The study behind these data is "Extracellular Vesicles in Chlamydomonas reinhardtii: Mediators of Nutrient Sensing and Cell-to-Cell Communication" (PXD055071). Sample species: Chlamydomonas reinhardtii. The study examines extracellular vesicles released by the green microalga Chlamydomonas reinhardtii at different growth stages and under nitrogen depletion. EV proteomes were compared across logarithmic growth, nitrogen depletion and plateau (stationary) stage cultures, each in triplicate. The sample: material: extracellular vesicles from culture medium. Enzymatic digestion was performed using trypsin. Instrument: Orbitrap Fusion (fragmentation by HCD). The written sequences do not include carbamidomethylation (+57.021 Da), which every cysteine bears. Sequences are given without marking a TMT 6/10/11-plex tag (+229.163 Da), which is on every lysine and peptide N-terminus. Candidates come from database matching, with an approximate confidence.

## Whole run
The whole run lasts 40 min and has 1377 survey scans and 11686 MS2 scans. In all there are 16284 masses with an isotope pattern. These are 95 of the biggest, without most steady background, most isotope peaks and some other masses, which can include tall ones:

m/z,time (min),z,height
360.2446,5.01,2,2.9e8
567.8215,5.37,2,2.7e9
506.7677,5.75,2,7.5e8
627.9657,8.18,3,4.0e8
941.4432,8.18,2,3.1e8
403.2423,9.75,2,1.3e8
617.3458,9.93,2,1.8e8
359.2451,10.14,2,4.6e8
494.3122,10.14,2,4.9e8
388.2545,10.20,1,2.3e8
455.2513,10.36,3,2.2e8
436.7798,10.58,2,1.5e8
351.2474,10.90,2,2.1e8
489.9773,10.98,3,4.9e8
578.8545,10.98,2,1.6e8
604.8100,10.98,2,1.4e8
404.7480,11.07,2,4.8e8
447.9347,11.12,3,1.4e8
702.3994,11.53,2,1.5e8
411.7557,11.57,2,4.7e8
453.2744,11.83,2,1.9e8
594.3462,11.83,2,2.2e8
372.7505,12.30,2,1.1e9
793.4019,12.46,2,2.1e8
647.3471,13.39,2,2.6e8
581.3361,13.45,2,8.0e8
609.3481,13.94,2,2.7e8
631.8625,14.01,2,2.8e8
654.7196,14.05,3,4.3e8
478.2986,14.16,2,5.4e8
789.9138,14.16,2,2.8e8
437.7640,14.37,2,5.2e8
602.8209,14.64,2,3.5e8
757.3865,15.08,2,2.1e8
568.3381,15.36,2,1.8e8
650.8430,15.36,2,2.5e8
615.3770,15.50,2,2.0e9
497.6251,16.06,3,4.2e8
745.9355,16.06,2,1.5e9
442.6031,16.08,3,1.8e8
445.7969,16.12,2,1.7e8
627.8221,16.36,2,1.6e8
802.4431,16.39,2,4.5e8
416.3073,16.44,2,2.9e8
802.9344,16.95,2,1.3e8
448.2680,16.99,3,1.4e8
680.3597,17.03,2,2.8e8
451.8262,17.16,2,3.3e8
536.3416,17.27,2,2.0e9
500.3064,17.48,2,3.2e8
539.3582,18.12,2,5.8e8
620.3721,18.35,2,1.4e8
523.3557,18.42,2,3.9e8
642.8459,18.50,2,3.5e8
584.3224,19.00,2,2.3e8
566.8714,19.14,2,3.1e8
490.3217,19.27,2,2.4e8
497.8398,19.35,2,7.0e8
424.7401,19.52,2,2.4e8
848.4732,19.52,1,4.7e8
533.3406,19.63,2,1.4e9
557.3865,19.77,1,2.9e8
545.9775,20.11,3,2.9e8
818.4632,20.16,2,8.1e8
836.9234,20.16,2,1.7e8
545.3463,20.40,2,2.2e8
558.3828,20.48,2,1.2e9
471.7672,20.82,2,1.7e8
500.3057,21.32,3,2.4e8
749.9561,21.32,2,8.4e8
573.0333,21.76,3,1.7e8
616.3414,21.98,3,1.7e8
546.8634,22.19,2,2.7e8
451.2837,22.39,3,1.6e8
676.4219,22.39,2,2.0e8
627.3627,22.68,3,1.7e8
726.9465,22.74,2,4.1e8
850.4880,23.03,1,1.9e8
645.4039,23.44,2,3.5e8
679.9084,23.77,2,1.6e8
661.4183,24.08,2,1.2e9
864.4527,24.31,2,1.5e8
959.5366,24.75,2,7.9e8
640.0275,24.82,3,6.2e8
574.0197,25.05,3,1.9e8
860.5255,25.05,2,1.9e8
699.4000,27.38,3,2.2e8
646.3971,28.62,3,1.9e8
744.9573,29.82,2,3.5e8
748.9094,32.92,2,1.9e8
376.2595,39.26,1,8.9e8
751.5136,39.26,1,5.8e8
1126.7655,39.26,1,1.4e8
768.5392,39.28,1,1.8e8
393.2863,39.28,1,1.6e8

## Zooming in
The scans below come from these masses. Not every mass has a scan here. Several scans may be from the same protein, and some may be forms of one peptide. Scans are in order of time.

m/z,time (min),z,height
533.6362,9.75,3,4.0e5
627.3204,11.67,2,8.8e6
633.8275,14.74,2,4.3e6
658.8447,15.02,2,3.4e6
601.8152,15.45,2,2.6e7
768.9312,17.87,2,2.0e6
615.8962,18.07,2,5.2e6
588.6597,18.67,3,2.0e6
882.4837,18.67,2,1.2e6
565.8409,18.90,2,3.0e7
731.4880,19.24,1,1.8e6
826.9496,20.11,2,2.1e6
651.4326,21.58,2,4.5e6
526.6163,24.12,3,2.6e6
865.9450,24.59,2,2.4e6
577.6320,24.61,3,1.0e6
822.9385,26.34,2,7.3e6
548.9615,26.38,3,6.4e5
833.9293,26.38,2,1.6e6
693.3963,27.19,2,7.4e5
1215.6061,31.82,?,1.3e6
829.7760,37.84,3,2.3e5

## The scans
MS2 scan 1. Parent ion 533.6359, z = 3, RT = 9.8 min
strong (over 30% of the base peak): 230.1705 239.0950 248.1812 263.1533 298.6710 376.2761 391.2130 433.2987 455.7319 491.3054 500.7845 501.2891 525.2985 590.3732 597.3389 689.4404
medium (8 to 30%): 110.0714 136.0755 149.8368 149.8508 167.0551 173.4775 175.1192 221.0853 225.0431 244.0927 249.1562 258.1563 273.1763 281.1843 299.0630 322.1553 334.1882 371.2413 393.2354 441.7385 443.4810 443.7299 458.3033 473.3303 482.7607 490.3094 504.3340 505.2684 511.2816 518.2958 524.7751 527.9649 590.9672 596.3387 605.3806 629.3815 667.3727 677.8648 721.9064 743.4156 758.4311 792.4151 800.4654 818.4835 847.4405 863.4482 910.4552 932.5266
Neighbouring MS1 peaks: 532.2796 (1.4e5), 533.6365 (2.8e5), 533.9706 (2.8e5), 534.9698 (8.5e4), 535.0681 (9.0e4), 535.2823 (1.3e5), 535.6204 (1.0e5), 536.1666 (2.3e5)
Marked peaks: y1 +K at 376.28, y2 +D at 491.31, y3 +V at 590.37, y4 +V at 689.44, y5 +E at 818.48, y6 +N at 932.53, b3 +GTH at 525.30, b3++ at 263.15, b4 +A at 596.34, b4++ at 298.67, b5 +A at 667.37, b5++ at 334.19, b6++ +N at 391.21, b7 +E at 910.46, b7++ at 455.73, b8++ +V at 505.27, y5-H2O at 800.47, prec-NH3+++ at 527.96, int(NE) at 244.09, Imm-H at 110.07, intact tag at 230.17
Rank 1: GTHAANEVVDK
Probability: 0.99

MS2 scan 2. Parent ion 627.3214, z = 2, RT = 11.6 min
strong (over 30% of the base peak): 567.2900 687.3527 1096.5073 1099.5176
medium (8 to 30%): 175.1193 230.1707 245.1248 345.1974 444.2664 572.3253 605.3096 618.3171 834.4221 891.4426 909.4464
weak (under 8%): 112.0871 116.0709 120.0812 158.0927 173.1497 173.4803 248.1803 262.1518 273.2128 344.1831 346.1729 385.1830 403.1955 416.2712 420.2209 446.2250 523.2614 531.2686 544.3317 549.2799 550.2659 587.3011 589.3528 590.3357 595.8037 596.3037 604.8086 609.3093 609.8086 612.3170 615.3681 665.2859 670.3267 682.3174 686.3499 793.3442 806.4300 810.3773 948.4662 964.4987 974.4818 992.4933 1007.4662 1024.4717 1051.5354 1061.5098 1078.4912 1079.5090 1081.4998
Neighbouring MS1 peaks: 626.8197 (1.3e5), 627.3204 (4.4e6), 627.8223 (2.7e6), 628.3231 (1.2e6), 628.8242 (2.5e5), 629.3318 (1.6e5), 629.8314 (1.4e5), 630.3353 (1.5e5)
Marked peaks: y1 +R at 175.12, y2 +S at 262.15, y4 +GT at 420.22, y5 +F at 567.29, y6 +D at 682.32, y7 +Q at 810.38, y8 +V at 909.45, b1 +D at 345.20, b2 +V at 444.27, b3 +Q at 572.33, b4 +D at 687.35, b5 +F at 834.42, b6 +G at 891.44, b7 +T at 992.49, y1-NH3 at 158.09, y2-NH3 at 245.12, y3-NH3 at 346.17, y4-NH3 at 403.20, y5-H2O at 549.28, y5-NH3 at 550.27, y6-NH3 at 665.29, y7-NH3 at 793.34, y8-H2O++ at 446.23, b4-NH3 at 670.33, b7-H2O at 974.48, b8-H2O at 1061.51, a2 at 416.27, a3 at 544.33, a5 at 806.43, a7 at 964.50, prec-H2O++ at 618.32, Imm-R-NH3 at 112.09, Imm-F at 120.08, intact tag at 230.17
Rank 1: DVQDFGTSR
Probability: 0.99

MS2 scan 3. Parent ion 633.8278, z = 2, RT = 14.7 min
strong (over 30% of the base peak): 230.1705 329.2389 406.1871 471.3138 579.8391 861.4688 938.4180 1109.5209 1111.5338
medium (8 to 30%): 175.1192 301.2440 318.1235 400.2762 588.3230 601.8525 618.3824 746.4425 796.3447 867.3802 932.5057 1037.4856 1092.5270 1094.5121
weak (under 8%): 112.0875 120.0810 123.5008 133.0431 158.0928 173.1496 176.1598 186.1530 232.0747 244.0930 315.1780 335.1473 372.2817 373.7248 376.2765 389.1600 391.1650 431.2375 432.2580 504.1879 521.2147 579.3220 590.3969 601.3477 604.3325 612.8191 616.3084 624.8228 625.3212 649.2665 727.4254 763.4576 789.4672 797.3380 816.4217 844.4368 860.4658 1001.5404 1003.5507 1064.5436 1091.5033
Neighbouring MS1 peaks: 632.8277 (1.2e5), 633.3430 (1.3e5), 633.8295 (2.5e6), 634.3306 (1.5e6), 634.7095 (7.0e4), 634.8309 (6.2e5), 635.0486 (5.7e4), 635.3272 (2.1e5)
Marked peaks: y1 +R at 175.12, y2 +C at 335.15, y3 +A at 406.19, y4 +D at 521.21, y6 +FQ at 796.34, y7 +A at 867.38, y8 +A at 938.42, b1 +V at 329.24, b2 +A at 400.28, b3 +A at 471.31, b4 +F at 618.38, b5 +Q at 746.44, b6 +D at 861.47, b7 +A at 932.51, b8 +C at 1092.53, y1-NH3 at 158.09, y2-NH3 at 318.12, y3-NH3 at 389.16, y4-NH3 at 504.19, b6-NH3 at 844.44, a1 at 301.24, a2 at 372.28, a8 at 1064.54, prec-H2O++ at 624.82, int(AC) at 232.07, int(QD) at 244.09, int(FQD) at 391.17, Imm-R-NH3 at 112.09, Imm-F at 120.08, Imm-C(cam) at 133.04, intact tag at 230.17, prec-H2O++ isotope at 625.32
Rank 1: VAAFQDACR
Probability: 0.99

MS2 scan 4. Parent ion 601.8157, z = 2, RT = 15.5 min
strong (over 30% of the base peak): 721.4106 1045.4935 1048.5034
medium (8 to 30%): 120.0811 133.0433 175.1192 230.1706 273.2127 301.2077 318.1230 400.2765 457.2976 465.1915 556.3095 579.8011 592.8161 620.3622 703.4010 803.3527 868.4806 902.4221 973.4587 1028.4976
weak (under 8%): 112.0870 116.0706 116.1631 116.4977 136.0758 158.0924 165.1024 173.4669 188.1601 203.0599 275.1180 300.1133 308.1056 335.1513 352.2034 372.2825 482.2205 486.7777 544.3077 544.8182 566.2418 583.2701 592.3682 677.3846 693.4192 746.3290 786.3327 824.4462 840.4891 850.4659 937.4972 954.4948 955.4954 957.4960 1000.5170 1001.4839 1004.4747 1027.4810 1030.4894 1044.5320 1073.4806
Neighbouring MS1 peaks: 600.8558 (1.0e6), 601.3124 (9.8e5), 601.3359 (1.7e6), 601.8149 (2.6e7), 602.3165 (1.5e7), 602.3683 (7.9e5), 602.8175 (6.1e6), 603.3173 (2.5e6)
Marked peaks: y1 +R at 175.12, y2 +C at 335.15, y3 +F at 482.22, y4 +T at 583.27, y5 +Y at 746.33, y6 +G at 803.35, y7 +V at 902.42, b1 +A at 301.21, b2 +V at 400.28, b3 +G at 457.30, b4 +Y at 620.36, b5 +T at 721.41, b6 +F at 868.48, y1-NH3 at 158.09, y2-NH3 at 318.12, y3-NH3 at 465.19, y4-NH3 at 566.24, y6-NH3 at 786.33, b5-H2O at 703.40, b6-H2O at 850.47, a1 at 273.21, a2 at 372.28, a4 at 592.37, a5 at 693.42, a6 at 840.49, prec-H2O++ at 592.82, int(FC) at 308.11, Imm-R-NH3 at 112.09, Imm-F at 120.08, Imm-C(cam) at 133.04, Imm-Y at 136.08, intact tag at 230.17
Rank 1: AVGYTFCR
Probability: 0.99

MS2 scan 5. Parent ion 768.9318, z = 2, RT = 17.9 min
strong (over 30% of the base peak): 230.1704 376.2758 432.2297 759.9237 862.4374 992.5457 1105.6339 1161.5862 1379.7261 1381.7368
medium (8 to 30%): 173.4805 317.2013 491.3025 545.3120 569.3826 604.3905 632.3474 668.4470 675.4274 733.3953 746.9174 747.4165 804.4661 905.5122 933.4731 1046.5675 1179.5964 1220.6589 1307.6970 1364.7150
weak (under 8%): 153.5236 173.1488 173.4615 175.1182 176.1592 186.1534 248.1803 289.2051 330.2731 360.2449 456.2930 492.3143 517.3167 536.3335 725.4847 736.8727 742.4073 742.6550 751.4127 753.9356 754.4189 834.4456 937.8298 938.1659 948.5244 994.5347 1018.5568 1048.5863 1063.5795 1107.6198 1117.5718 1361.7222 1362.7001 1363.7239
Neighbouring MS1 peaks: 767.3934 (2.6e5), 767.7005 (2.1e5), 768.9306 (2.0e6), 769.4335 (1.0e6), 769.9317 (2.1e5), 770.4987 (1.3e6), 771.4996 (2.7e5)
Marked peaks: y1 +K at 376.28, y2 +D at 491.30, y3 +L at 604.39, y4 +A at 675.43, y5 +E at 804.47, y6 +T at 905.51, y7 +S at 992.55, y8 +I at 1105.63, y9 +D at 1220.66, b1 +S at 317.20, b2 +D at 432.23, b3 +I at 545.31, b4 +S at 632.35, b5 +T at 733.40, b6 +E at 862.44, b7 +A at 933.47, b8 +L at 1046.57, b9 +D at 1161.59, a1 at 289.21, a3 at 517.32, a6 at 834.45, a8 at 1018.56, prec-H2O++ at 759.92, intact tag at 230.17
Rank 1: SDISTEALDK
Probability: 0.99

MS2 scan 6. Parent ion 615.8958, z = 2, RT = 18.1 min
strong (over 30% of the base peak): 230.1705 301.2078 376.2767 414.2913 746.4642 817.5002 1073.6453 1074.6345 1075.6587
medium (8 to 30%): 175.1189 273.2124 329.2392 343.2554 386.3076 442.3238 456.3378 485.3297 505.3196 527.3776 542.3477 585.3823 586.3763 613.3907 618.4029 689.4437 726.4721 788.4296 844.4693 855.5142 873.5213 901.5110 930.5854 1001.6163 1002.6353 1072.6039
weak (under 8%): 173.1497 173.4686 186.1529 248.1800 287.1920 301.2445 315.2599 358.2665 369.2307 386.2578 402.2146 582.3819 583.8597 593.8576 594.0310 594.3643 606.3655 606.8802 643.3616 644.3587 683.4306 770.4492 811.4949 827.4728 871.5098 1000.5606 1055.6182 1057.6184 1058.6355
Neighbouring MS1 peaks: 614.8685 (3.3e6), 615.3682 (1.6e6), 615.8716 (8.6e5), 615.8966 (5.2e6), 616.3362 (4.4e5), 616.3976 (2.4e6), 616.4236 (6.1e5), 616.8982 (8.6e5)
Marked peaks: y1 +K at 376.28, y2 +E at 505.32, y3 +I at 618.40, y4 +A at 689.44, y5 +G at 746.46, y6 +A at 817.50, y7 +I at 930.59, b1 +A at 301.21, b2 +I at 414.29, b3 +A at 485.33, b4 +G at 542.35, b5 +A at 613.39, b6 +I at 726.47, b7 +E at 855.51, y1-H2O at 358.27, a1 at 273.21, intact tag at 230.17
Rank 1: AIAGAIEK
Probability: 0.99

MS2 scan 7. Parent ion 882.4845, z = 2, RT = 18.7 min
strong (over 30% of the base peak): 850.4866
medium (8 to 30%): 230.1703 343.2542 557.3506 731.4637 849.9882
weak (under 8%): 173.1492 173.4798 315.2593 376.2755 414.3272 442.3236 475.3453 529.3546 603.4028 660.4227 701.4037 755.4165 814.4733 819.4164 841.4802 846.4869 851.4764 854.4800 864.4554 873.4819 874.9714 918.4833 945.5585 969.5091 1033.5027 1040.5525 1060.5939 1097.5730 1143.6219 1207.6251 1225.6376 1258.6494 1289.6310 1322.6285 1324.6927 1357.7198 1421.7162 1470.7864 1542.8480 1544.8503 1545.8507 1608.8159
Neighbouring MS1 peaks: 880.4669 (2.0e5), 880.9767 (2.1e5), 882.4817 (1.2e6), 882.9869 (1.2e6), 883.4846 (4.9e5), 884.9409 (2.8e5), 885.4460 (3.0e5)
Marked peaks: y1 +K at 376.28, y2 +V at 475.35, y3 +Q at 603.40, y4 +G at 660.42, y5 +A at 731.46, y6 +D at 846.49, y7 +V at 945.56, y8 +D at 1060.59, y9 +M[+15.9949] at 1207.63, y11 +VD at 1421.72, b1 +I at 343.25, b2 +V at 442.32, b3 +D at 557.35, b5 +M[+15.9949]D at 819.42, b6 +V at 918.48, b7 +D at 1033.50, b10 +AGQ at 1289.63, y9-CH4SO at 1143.62, y10-CH4SO at 1258.65, y11-CH4SO at 1357.72, b5-CH4SO at 755.42, b6-CH4SO at 854.48, b7-CH4SO at 969.51, b8-CH4SO at 1040.55, b9-CH4SO at 1097.57, b11-CH4SO at 1324.69, a1 at 315.26, a2 at 414.33, a3 at 529.35, prec-CH4SO++ at 850.49, prec-H2O++ at 873.48, intact tag at 230.17
Rank 1: IVDM[+15.9949]DVDAGQVK
Probability: 0.99

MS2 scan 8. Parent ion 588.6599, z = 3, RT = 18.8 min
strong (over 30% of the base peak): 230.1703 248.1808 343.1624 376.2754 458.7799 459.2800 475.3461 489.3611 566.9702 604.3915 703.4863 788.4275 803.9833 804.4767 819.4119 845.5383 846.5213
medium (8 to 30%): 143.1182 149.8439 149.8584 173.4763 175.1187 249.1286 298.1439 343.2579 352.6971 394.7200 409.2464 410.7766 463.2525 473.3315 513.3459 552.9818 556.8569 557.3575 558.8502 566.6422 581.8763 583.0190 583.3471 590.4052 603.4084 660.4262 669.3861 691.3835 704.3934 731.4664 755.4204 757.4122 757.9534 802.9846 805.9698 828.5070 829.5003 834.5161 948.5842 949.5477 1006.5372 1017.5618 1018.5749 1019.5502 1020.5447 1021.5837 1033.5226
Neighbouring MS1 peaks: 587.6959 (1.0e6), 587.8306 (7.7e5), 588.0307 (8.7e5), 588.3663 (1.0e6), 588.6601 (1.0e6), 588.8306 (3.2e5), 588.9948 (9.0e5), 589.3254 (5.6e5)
Same neutral mass as scan 7, at another charge and at about the same time. Shared peaks include scan 7's b3, b5, b7, y1, y2, y3, y4 and y5.
Marked peaks: y1 +K at 376.28, y2 +V at 475.35, y3 +Q at 603.41, y4 +G at 660.43, y5 +A at 731.47, b1 +I at 343.26, b3 +VD at 557.36, b4 +M[+15.9949] at 704.39, b5 +D at 819.41, b7 +VD at 1033.52, b5-CH4SO at 755.42, intact tag at 230.17
Rank 1: IVDM[+15.9949]DVDAGQVK
Probability: 0.99

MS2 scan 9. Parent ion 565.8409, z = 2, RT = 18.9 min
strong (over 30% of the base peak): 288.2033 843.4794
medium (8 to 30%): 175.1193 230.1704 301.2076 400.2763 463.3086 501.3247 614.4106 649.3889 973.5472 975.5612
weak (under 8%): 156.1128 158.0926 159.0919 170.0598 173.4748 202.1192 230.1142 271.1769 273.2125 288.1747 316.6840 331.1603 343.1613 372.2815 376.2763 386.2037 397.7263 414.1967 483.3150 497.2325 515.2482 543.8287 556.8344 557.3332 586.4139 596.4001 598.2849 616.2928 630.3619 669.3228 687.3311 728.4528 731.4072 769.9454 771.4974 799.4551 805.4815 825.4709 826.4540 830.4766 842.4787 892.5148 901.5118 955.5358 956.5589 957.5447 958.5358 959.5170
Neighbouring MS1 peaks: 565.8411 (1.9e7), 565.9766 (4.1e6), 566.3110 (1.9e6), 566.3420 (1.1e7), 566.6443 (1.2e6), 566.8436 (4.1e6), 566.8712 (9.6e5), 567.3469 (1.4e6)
Marked peaks: y1 +R at 175.12, y2 +L at 288.20, y5 +LND at 630.36, y6 +T at 731.41, y7 +V at 830.48, b1 +A at 301.21, b2 +V at 400.28, b3 +T at 501.32, b4 +L at 614.41, b5 +N at 728.45, b6 +D at 843.48, b7 +L at 956.56, y1-NH3 at 158.09, y2-NH3 at 271.18, y3-NH3 at 386.20, b3-H2O at 483.32, b4-H2O at 596.40, b6-H2O at 825.47, b6-NH3 at 826.45, a1 at 273.21, a2 at 372.28, a4 at 586.41, prec-H2O++ at 556.83, prec-NH3++ at 557.33, int(LND) at 343.16, intact tag at 230.17
Rank 1: AVTLNDLR
Probability: 0.99

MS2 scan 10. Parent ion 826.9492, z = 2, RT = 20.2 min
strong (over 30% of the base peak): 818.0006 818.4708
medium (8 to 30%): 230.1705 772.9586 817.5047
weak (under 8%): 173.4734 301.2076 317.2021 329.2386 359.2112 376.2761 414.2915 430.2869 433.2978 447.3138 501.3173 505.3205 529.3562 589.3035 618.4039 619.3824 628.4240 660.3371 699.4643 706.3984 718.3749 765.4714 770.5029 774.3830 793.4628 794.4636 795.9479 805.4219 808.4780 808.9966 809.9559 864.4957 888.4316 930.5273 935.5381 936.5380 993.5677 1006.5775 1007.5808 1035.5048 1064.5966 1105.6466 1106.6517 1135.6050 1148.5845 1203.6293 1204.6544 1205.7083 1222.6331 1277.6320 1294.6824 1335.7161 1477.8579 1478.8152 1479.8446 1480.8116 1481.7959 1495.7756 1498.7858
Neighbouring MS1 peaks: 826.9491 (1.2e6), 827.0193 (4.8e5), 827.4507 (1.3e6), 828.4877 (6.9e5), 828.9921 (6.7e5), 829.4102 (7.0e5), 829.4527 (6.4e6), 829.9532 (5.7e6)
Marked peaks: y1 +K at 376.28, y2 +E at 505.32, y3 +L at 618.40, y4 +F at 765.47, y6 +NN at 993.57, y7 +A at 1064.60, y9 +TE at 1294.68, b1 +E at 359.21, b3 +TE at 589.30, b4 +A at 660.34, b5 +N at 774.38, b6 +N at 888.43, b7 +F at 1035.50, b8 +L at 1148.58, b9 +E at 1277.63, intact tag at 230.17
Rank 1: ETEANNFLEK
Probability: 0.90

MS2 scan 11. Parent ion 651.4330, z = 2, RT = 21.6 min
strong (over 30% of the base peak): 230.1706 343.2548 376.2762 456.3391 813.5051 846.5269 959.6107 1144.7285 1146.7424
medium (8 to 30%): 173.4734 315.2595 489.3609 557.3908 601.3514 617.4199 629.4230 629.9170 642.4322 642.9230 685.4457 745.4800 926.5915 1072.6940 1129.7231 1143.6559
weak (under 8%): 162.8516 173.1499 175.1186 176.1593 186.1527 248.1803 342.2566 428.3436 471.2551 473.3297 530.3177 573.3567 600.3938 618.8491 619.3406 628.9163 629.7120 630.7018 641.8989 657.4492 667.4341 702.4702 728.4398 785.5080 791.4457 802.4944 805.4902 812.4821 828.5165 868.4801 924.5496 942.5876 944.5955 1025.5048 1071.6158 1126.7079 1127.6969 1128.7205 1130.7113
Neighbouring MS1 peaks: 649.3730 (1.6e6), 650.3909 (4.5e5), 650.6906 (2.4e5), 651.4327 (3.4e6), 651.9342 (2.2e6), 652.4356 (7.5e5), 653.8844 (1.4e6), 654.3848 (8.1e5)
Marked peaks: y1 +K at 376.28, y2 +I at 489.36, y3 +Q at 617.42, y4 +Q at 745.48, y5 +T at 846.53, y6 +L at 959.61, b1 +I at 343.25, b2 +L at 456.34, b3 +T at 557.39, b4 +Q at 685.45, b5 +Q at 813.51, b6 +I at 926.59, y3-NH3 at 600.39, y5-H2O at 828.52, y6-NH3 at 942.59, b4-H2O at 667.43, a1 at 315.26, a2 at 428.34, a4 at 657.45, a5 at 785.51, prec-H2O++ at 642.43, prec-NH3++ at 642.92, int(LTQQ) at 471.26, intact tag at 230.17
Rank 1: ILTQQIK
Probability: 0.99

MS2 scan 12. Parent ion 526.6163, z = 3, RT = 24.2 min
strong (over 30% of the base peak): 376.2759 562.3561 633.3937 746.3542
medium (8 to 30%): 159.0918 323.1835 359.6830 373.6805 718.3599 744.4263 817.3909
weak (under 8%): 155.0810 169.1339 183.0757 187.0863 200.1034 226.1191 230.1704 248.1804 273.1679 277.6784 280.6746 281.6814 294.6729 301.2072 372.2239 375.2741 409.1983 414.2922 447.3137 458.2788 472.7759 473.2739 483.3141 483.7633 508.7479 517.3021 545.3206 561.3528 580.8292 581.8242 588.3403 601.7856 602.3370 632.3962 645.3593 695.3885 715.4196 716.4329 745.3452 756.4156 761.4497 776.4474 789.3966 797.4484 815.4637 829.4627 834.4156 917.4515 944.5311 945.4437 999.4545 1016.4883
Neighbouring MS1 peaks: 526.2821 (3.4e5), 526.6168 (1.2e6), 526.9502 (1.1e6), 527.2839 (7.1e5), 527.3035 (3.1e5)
Marked peaks: y1 +K at 376.28, y2 +W at 562.36, y2++ at 281.68, y3 +A at 633.39, y4 +Q at 761.45, b5 at 817.39, b6 +Q at 945.44, b7 +A at 1016.49, y2-NH3++ at 273.17, y4-NH3 at 744.43, b7-NH3 at 999.45, a5 at 789.40, a6 at 917.45, int(QA) at 200.10, int(PQ) at 226.12, Imm-W at 159.09, intact tag at 230.17
Rank 1: CVACPQAWK
Probability: 0.55
Not ruled out: other, probability 0.45

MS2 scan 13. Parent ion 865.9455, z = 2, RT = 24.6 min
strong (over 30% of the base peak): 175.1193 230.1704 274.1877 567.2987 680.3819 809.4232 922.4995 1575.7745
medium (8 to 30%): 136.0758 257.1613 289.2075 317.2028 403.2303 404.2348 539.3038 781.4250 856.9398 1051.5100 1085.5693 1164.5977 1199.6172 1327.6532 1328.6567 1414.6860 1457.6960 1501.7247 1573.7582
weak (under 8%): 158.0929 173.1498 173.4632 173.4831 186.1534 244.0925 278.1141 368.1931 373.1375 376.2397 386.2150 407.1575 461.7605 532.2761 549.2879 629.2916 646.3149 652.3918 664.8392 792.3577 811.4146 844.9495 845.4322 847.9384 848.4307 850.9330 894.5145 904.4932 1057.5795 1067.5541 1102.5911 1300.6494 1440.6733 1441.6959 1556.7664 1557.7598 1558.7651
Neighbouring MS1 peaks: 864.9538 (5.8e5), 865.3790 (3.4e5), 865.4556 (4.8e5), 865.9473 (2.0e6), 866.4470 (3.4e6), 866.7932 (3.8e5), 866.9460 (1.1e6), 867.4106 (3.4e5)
Marked peaks: y1 +R at 175.12, y2 +V at 274.19, y3 +E at 403.23, y4 +E at 532.28, y5 +N at 646.31, y8 +EIY at 1051.51, y9 +L at 1164.60, y10 +Y at 1327.65, y11 +S at 1414.69, b1 +S at 317.20, b2 +S at 404.23, b3 +Y at 567.30, b4 +L at 680.38, b5 +E at 809.42, b7 +IY at 1085.57, b8 +N at 1199.62, b9 +E at 1328.66, b10 +E at 1457.70, b11 +V at 1556.77, y1-NH3 at 158.09, y2-NH3 at 257.16, y5-NH3 at 629.29, y6-NH3 at 792.36, b3-H2O at 549.29, b6-H2O at 904.49, b7-H2O at 1067.55, b10-NH3 at 1440.67, a1 at 289.21, a2 at 376.24, a3 at 539.30, a4 at 652.39, a5 at 781.43, a7 at 1057.58, prec-H2O++ at 856.94, int(NE) at 244.09, int(YN) at 278.11, int(NEE) at 373.14, int(YNE) at 407.16, Imm-Y at 136.08, intact tag at 230.17, b11 isotope at 1557.76, b11 2nd isotope at 1558.77
Rank 1: SSYLEIYNEEVR
Probability: 0.99

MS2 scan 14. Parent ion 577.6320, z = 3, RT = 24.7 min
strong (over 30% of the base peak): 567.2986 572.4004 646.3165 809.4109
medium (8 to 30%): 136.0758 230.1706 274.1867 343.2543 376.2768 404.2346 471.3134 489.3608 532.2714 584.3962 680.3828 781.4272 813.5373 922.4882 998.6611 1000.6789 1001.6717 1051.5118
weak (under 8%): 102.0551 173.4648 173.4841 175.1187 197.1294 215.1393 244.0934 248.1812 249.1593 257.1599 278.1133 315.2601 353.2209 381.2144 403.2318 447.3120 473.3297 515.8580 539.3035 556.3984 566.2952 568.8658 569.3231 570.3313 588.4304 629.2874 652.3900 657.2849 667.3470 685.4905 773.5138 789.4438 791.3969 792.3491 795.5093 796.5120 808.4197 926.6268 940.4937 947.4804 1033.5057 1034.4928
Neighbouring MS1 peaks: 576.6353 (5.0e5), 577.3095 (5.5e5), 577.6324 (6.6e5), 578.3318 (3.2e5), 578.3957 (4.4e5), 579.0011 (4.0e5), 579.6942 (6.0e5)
Same neutral mass as scan 13, in a different charge state and at about the same time. Recurring here: scan 13's b4, b5, y1, y2, y3, y4, y5 and y8.
Marked peaks: y1 +R at 175.12, y2 +V at 274.19, y3 +E at 403.23, y4 +E at 532.27, y5 +N at 646.32, y8 +EIY at 1051.51, b2 +SS at 404.23, b3 +Y at 567.30, b4 +L at 680.38, b5 +E at 809.41, y2-NH3 at 257.16, y5-NH3 at 629.29, y6-NH3 at 792.35, y8-H2O at 1033.51, y8-NH3 at 1034.49, a3 at 539.30, a4 at 652.39, a5 at 781.43, int(NE) at 244.09, int(YN) at 278.11, Imm-E at 102.06, Imm-Y at 136.08, intact tag at 230.17
Rank 1: SSYLEIYNEEVR
Probability: 0.99

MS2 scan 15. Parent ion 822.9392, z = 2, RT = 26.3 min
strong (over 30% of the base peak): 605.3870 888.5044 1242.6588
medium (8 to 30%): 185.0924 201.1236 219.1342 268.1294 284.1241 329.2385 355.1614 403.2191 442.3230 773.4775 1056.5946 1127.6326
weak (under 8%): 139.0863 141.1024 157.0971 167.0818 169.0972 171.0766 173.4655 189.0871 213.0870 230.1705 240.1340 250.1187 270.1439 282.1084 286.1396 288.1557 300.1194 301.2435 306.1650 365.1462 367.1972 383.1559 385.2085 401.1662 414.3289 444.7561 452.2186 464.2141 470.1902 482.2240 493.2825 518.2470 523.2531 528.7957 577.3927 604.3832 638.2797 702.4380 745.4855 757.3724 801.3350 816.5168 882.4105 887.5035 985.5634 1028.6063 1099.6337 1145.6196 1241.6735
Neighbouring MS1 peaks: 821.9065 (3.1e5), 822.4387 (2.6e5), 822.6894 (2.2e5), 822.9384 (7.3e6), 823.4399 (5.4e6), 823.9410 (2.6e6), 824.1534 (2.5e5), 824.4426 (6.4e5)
Marked peaks: y2 +TV at 219.13, y3 +S at 306.17, y4 +P at 403.22, y5 +D at 518.25, y8 +PAA at 757.37, b1 +V at 329.24, b2 +L at 442.32, b3 +Y at 605.39, b4 +P at 702.44, b5 +A at 773.48, b6 +D at 888.50, b7 +P at 985.56, b8 +A at 1056.59, b9 +A at 1127.63, b10 +D at 1242.66, y2-H2O at 201.12, y3-H2O at 288.16, y4-H2O at 385.21, a1 at 301.24, a2 at 414.33, a3 at 577.39, a5 at 745.49, a8 at 1028.61, a9 at 1099.63, int(PA-CO) at 141.10, int(PS-CO) at 157.10, int(PS-H2O) at 167.08, int(PA) at 169.10, int(ST-H2O) at 171.08, int(PS) at 185.09, int(ST) at 189.09, int(DP) at 213.09, int(PAA) at 240.13, int(PST-H2O) at 268.13, int(DPS-H2O) at 282.11, int(PAD) at 284.12, int(PST) at 286.14, int(DPS) at 300.12, int(ADPA) at 355.16, int(DPST) at 401.17, int(PADPAA) at 523.25, intact tag at 230.17
Rank 1: VLYPADPAADPSTV
Probability: 0.99

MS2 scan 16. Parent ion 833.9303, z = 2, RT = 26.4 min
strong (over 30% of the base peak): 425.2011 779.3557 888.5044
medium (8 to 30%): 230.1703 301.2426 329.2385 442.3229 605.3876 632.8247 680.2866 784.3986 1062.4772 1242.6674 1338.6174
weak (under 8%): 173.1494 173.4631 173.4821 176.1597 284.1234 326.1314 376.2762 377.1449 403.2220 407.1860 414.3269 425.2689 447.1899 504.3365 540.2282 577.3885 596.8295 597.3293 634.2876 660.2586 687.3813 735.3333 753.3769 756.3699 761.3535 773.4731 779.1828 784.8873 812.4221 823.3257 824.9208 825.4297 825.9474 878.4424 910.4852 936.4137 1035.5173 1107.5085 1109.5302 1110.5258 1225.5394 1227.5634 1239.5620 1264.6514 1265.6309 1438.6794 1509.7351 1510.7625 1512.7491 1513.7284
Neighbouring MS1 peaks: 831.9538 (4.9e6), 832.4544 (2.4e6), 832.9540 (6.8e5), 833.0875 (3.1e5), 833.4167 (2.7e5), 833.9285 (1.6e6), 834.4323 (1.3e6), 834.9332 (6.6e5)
Against scan 15, this peptide measures about 21.98 Da heavier. Recurring here: scan 15's b1, b2, b3, b5, b6 and y4. Moved by the same mass: that scan's b10 to 1264.65, y5 to 540.23, y8 to 779.36.
Marked peaks: y4 at 403.22, y5 +D[+21.9819] at 540.23, y8 +PAA at 779.36, y11 +PAD at 1062.48, y12 +Y at 1225.54, y13 +L at 1338.62, b1 +V at 329.24, b2 +L at 442.32, b3 +Y at 605.39, b5 +PA at 773.47, b6 +D at 888.50, b10 at 1264.65, y8-H2O at 761.35, a1 at 301.24, a2 at 414.33, a3 at 577.39, prec-H2O++ at 824.92, int(PAD) at 284.12, int(PAAD[+21.9819]) at 377.14, int(YPAD) at 447.19, intact tag at 230.17
Rank 1: VLYPADPAADPSTV and a sodium ion in place of a proton (+21.982 Da), position not fixed by the fragments
Probability: 0.90

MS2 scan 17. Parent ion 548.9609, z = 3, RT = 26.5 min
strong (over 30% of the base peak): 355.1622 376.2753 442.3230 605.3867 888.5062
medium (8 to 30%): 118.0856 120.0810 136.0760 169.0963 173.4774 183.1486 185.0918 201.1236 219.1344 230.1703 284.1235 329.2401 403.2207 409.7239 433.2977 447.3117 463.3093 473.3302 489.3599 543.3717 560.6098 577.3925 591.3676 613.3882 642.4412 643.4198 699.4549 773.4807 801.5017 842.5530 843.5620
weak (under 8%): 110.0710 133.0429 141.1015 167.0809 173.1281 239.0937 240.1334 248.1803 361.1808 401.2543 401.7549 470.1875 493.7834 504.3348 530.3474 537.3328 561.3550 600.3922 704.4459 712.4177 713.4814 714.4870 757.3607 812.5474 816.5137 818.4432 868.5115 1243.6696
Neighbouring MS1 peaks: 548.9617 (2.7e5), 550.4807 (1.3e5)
The same neutral mass as scan 15, at another charge and at about the same time. The peaks in common include scan 15's b1, b2, b3, b5, b6, y2, y4 and y8.
Marked peaks: y1 +V at 118.09, y2 +T at 219.13, y4 +PS at 403.22, y8 at 757.36, b1 +V at 329.24, b2 +L at 442.32, b3 +Y at 605.39, b5 +PA at 773.48, b6 +D at 888.51, y2-H2O at 201.12, a3 at 577.39, int(PAA) at 240.13, int(PAD) at 284.12, int(ADPA) at 355.16, Imm-Y at 136.08, intact tag at 230.17
Rank 1: VLYPADPAADPSTV
Probability: 0.99

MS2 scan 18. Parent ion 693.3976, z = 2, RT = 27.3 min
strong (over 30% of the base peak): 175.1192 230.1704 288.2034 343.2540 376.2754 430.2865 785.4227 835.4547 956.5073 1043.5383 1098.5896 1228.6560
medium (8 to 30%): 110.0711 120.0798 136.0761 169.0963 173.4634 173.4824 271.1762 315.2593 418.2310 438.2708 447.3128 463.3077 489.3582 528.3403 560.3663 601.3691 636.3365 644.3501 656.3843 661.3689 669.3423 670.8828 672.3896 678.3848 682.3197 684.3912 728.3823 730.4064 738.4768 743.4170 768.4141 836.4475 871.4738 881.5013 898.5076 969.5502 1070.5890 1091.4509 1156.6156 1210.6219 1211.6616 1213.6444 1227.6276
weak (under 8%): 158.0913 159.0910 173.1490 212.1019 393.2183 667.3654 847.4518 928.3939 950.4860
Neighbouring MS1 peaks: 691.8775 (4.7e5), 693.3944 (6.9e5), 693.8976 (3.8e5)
Marked peaks: y1 +R at 175.12, y2 +L at 288.20, y5 +LAE at 601.37, y6 +E at 730.41, y8 +PE at 956.51, y9 +S at 1043.54, b1 +L at 343.25, b2 +S at 430.29, b4 +PE at 656.38, b5 +E at 785.42, b6 +L at 898.51, b7 +A at 969.55, b8 +E at 1098.59, b9 +L at 1211.66, y1-NH3 at 158.09, y2-NH3 at 271.18, a1 at 315.26, a8 at 1070.59, prec-H2O++ at 684.39, intact tag at 230.17
Rank 1: LSPEELAELR
Probability: 0.99

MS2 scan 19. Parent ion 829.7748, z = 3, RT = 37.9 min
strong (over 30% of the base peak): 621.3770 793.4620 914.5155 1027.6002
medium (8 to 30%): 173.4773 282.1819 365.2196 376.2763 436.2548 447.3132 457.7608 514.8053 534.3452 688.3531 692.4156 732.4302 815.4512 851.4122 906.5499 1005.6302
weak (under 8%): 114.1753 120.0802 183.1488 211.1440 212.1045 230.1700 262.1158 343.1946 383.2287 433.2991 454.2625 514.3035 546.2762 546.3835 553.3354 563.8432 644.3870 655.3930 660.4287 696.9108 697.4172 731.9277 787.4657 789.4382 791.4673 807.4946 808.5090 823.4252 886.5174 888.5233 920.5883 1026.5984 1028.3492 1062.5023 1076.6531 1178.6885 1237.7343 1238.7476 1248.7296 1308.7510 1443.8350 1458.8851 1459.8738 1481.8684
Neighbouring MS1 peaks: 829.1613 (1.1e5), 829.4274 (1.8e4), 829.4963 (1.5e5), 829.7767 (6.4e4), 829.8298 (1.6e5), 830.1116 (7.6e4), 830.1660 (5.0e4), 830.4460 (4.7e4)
Marked peaks: y1 +K at 376.28, y2 +G at 433.30, y3 +L at 546.38, y4 +N at 660.43, y5 +F at 807.49, y6 +L at 920.59, b4 at 546.28, b6 +AA at 688.35, b7 +Y at 851.41, b10 +PGG at 1062.50, Imm-F at 120.08, intact tag at 230.17
Rank 1: GSGDAAYPGGPFFNLFNLGK
Probability: 0.90

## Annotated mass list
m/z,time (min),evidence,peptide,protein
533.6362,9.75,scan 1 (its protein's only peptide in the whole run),GTHAANEVVDK,COP9 signalosome complex subunit 6 (Q2MJW1) (rests on one peptide)
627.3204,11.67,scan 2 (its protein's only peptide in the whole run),DVQDFGTSR,Uncharacterized protein (A8J135) (rests on one peptide)
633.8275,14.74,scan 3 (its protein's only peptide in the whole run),VAAFQDACR,IFT27 (rests on one peptide)
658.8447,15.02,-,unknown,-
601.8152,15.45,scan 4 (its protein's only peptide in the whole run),AVGYTFCR,Uncharacterized protein (A8IMR9) (rests on one peptide)
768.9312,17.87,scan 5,SDISTEALDK,FLA10
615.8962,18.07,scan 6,AIAGAIEK,FLA10
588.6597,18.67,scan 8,IVDM[+15.9949]DVDAGQVK,FLA10
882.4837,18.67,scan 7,IVDM[+15.9949]DVDAGQVK,FLA10
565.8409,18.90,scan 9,AVTLNDLR,Uncharacterized protein (A0A2K3DR00)
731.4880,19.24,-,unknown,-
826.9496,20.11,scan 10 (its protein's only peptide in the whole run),ETEANNFLEK,Proteasome subunit alpha type (A8IRE2) (rests on one peptide)
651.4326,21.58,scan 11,ILTQQIK,FLA10
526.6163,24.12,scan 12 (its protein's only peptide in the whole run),CVACPQAWK (uncertain),"Uncharacterized protein (A0A2K3DGF2), if the peptide is right (rests on one peptide)"
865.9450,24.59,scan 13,SSYLEIYNEEVR,FLA10
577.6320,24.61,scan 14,SSYLEIYNEEVR,FLA10
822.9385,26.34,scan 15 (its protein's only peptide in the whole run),VLYPADPAADPSTV,Uncharacterized protein (A0A2K3DA14) (rests on one peptide)
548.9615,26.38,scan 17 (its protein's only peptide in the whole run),VLYPADPAADPSTV,Uncharacterized protein (A0A2K3DA14) (rests on one peptide)
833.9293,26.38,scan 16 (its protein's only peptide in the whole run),VLYPADPAADPSTV with a sodium ion in place of a proton (+21.982 Da) (unlocalised),Uncharacterized protein (A0A2K3DA14) (rests on one peptide)
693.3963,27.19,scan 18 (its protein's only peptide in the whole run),LSPEELAELR,RNA helicase (A0A2K3CVC9) (rests on one peptide)
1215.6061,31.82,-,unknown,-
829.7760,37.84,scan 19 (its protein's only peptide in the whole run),GSGDAAYPGGPFFNLFNLGK,LHCA3 (rests on one peptide)

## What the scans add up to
- Scans 5, 6, 7, 8, 11, 13 and 14: 5 peptides of Kinesin-like protein FLA10 (FLA10, P46869). These scans cover residues 32-43, 144-155, 434-443, 486-493 and 613-619 of its 786 residues.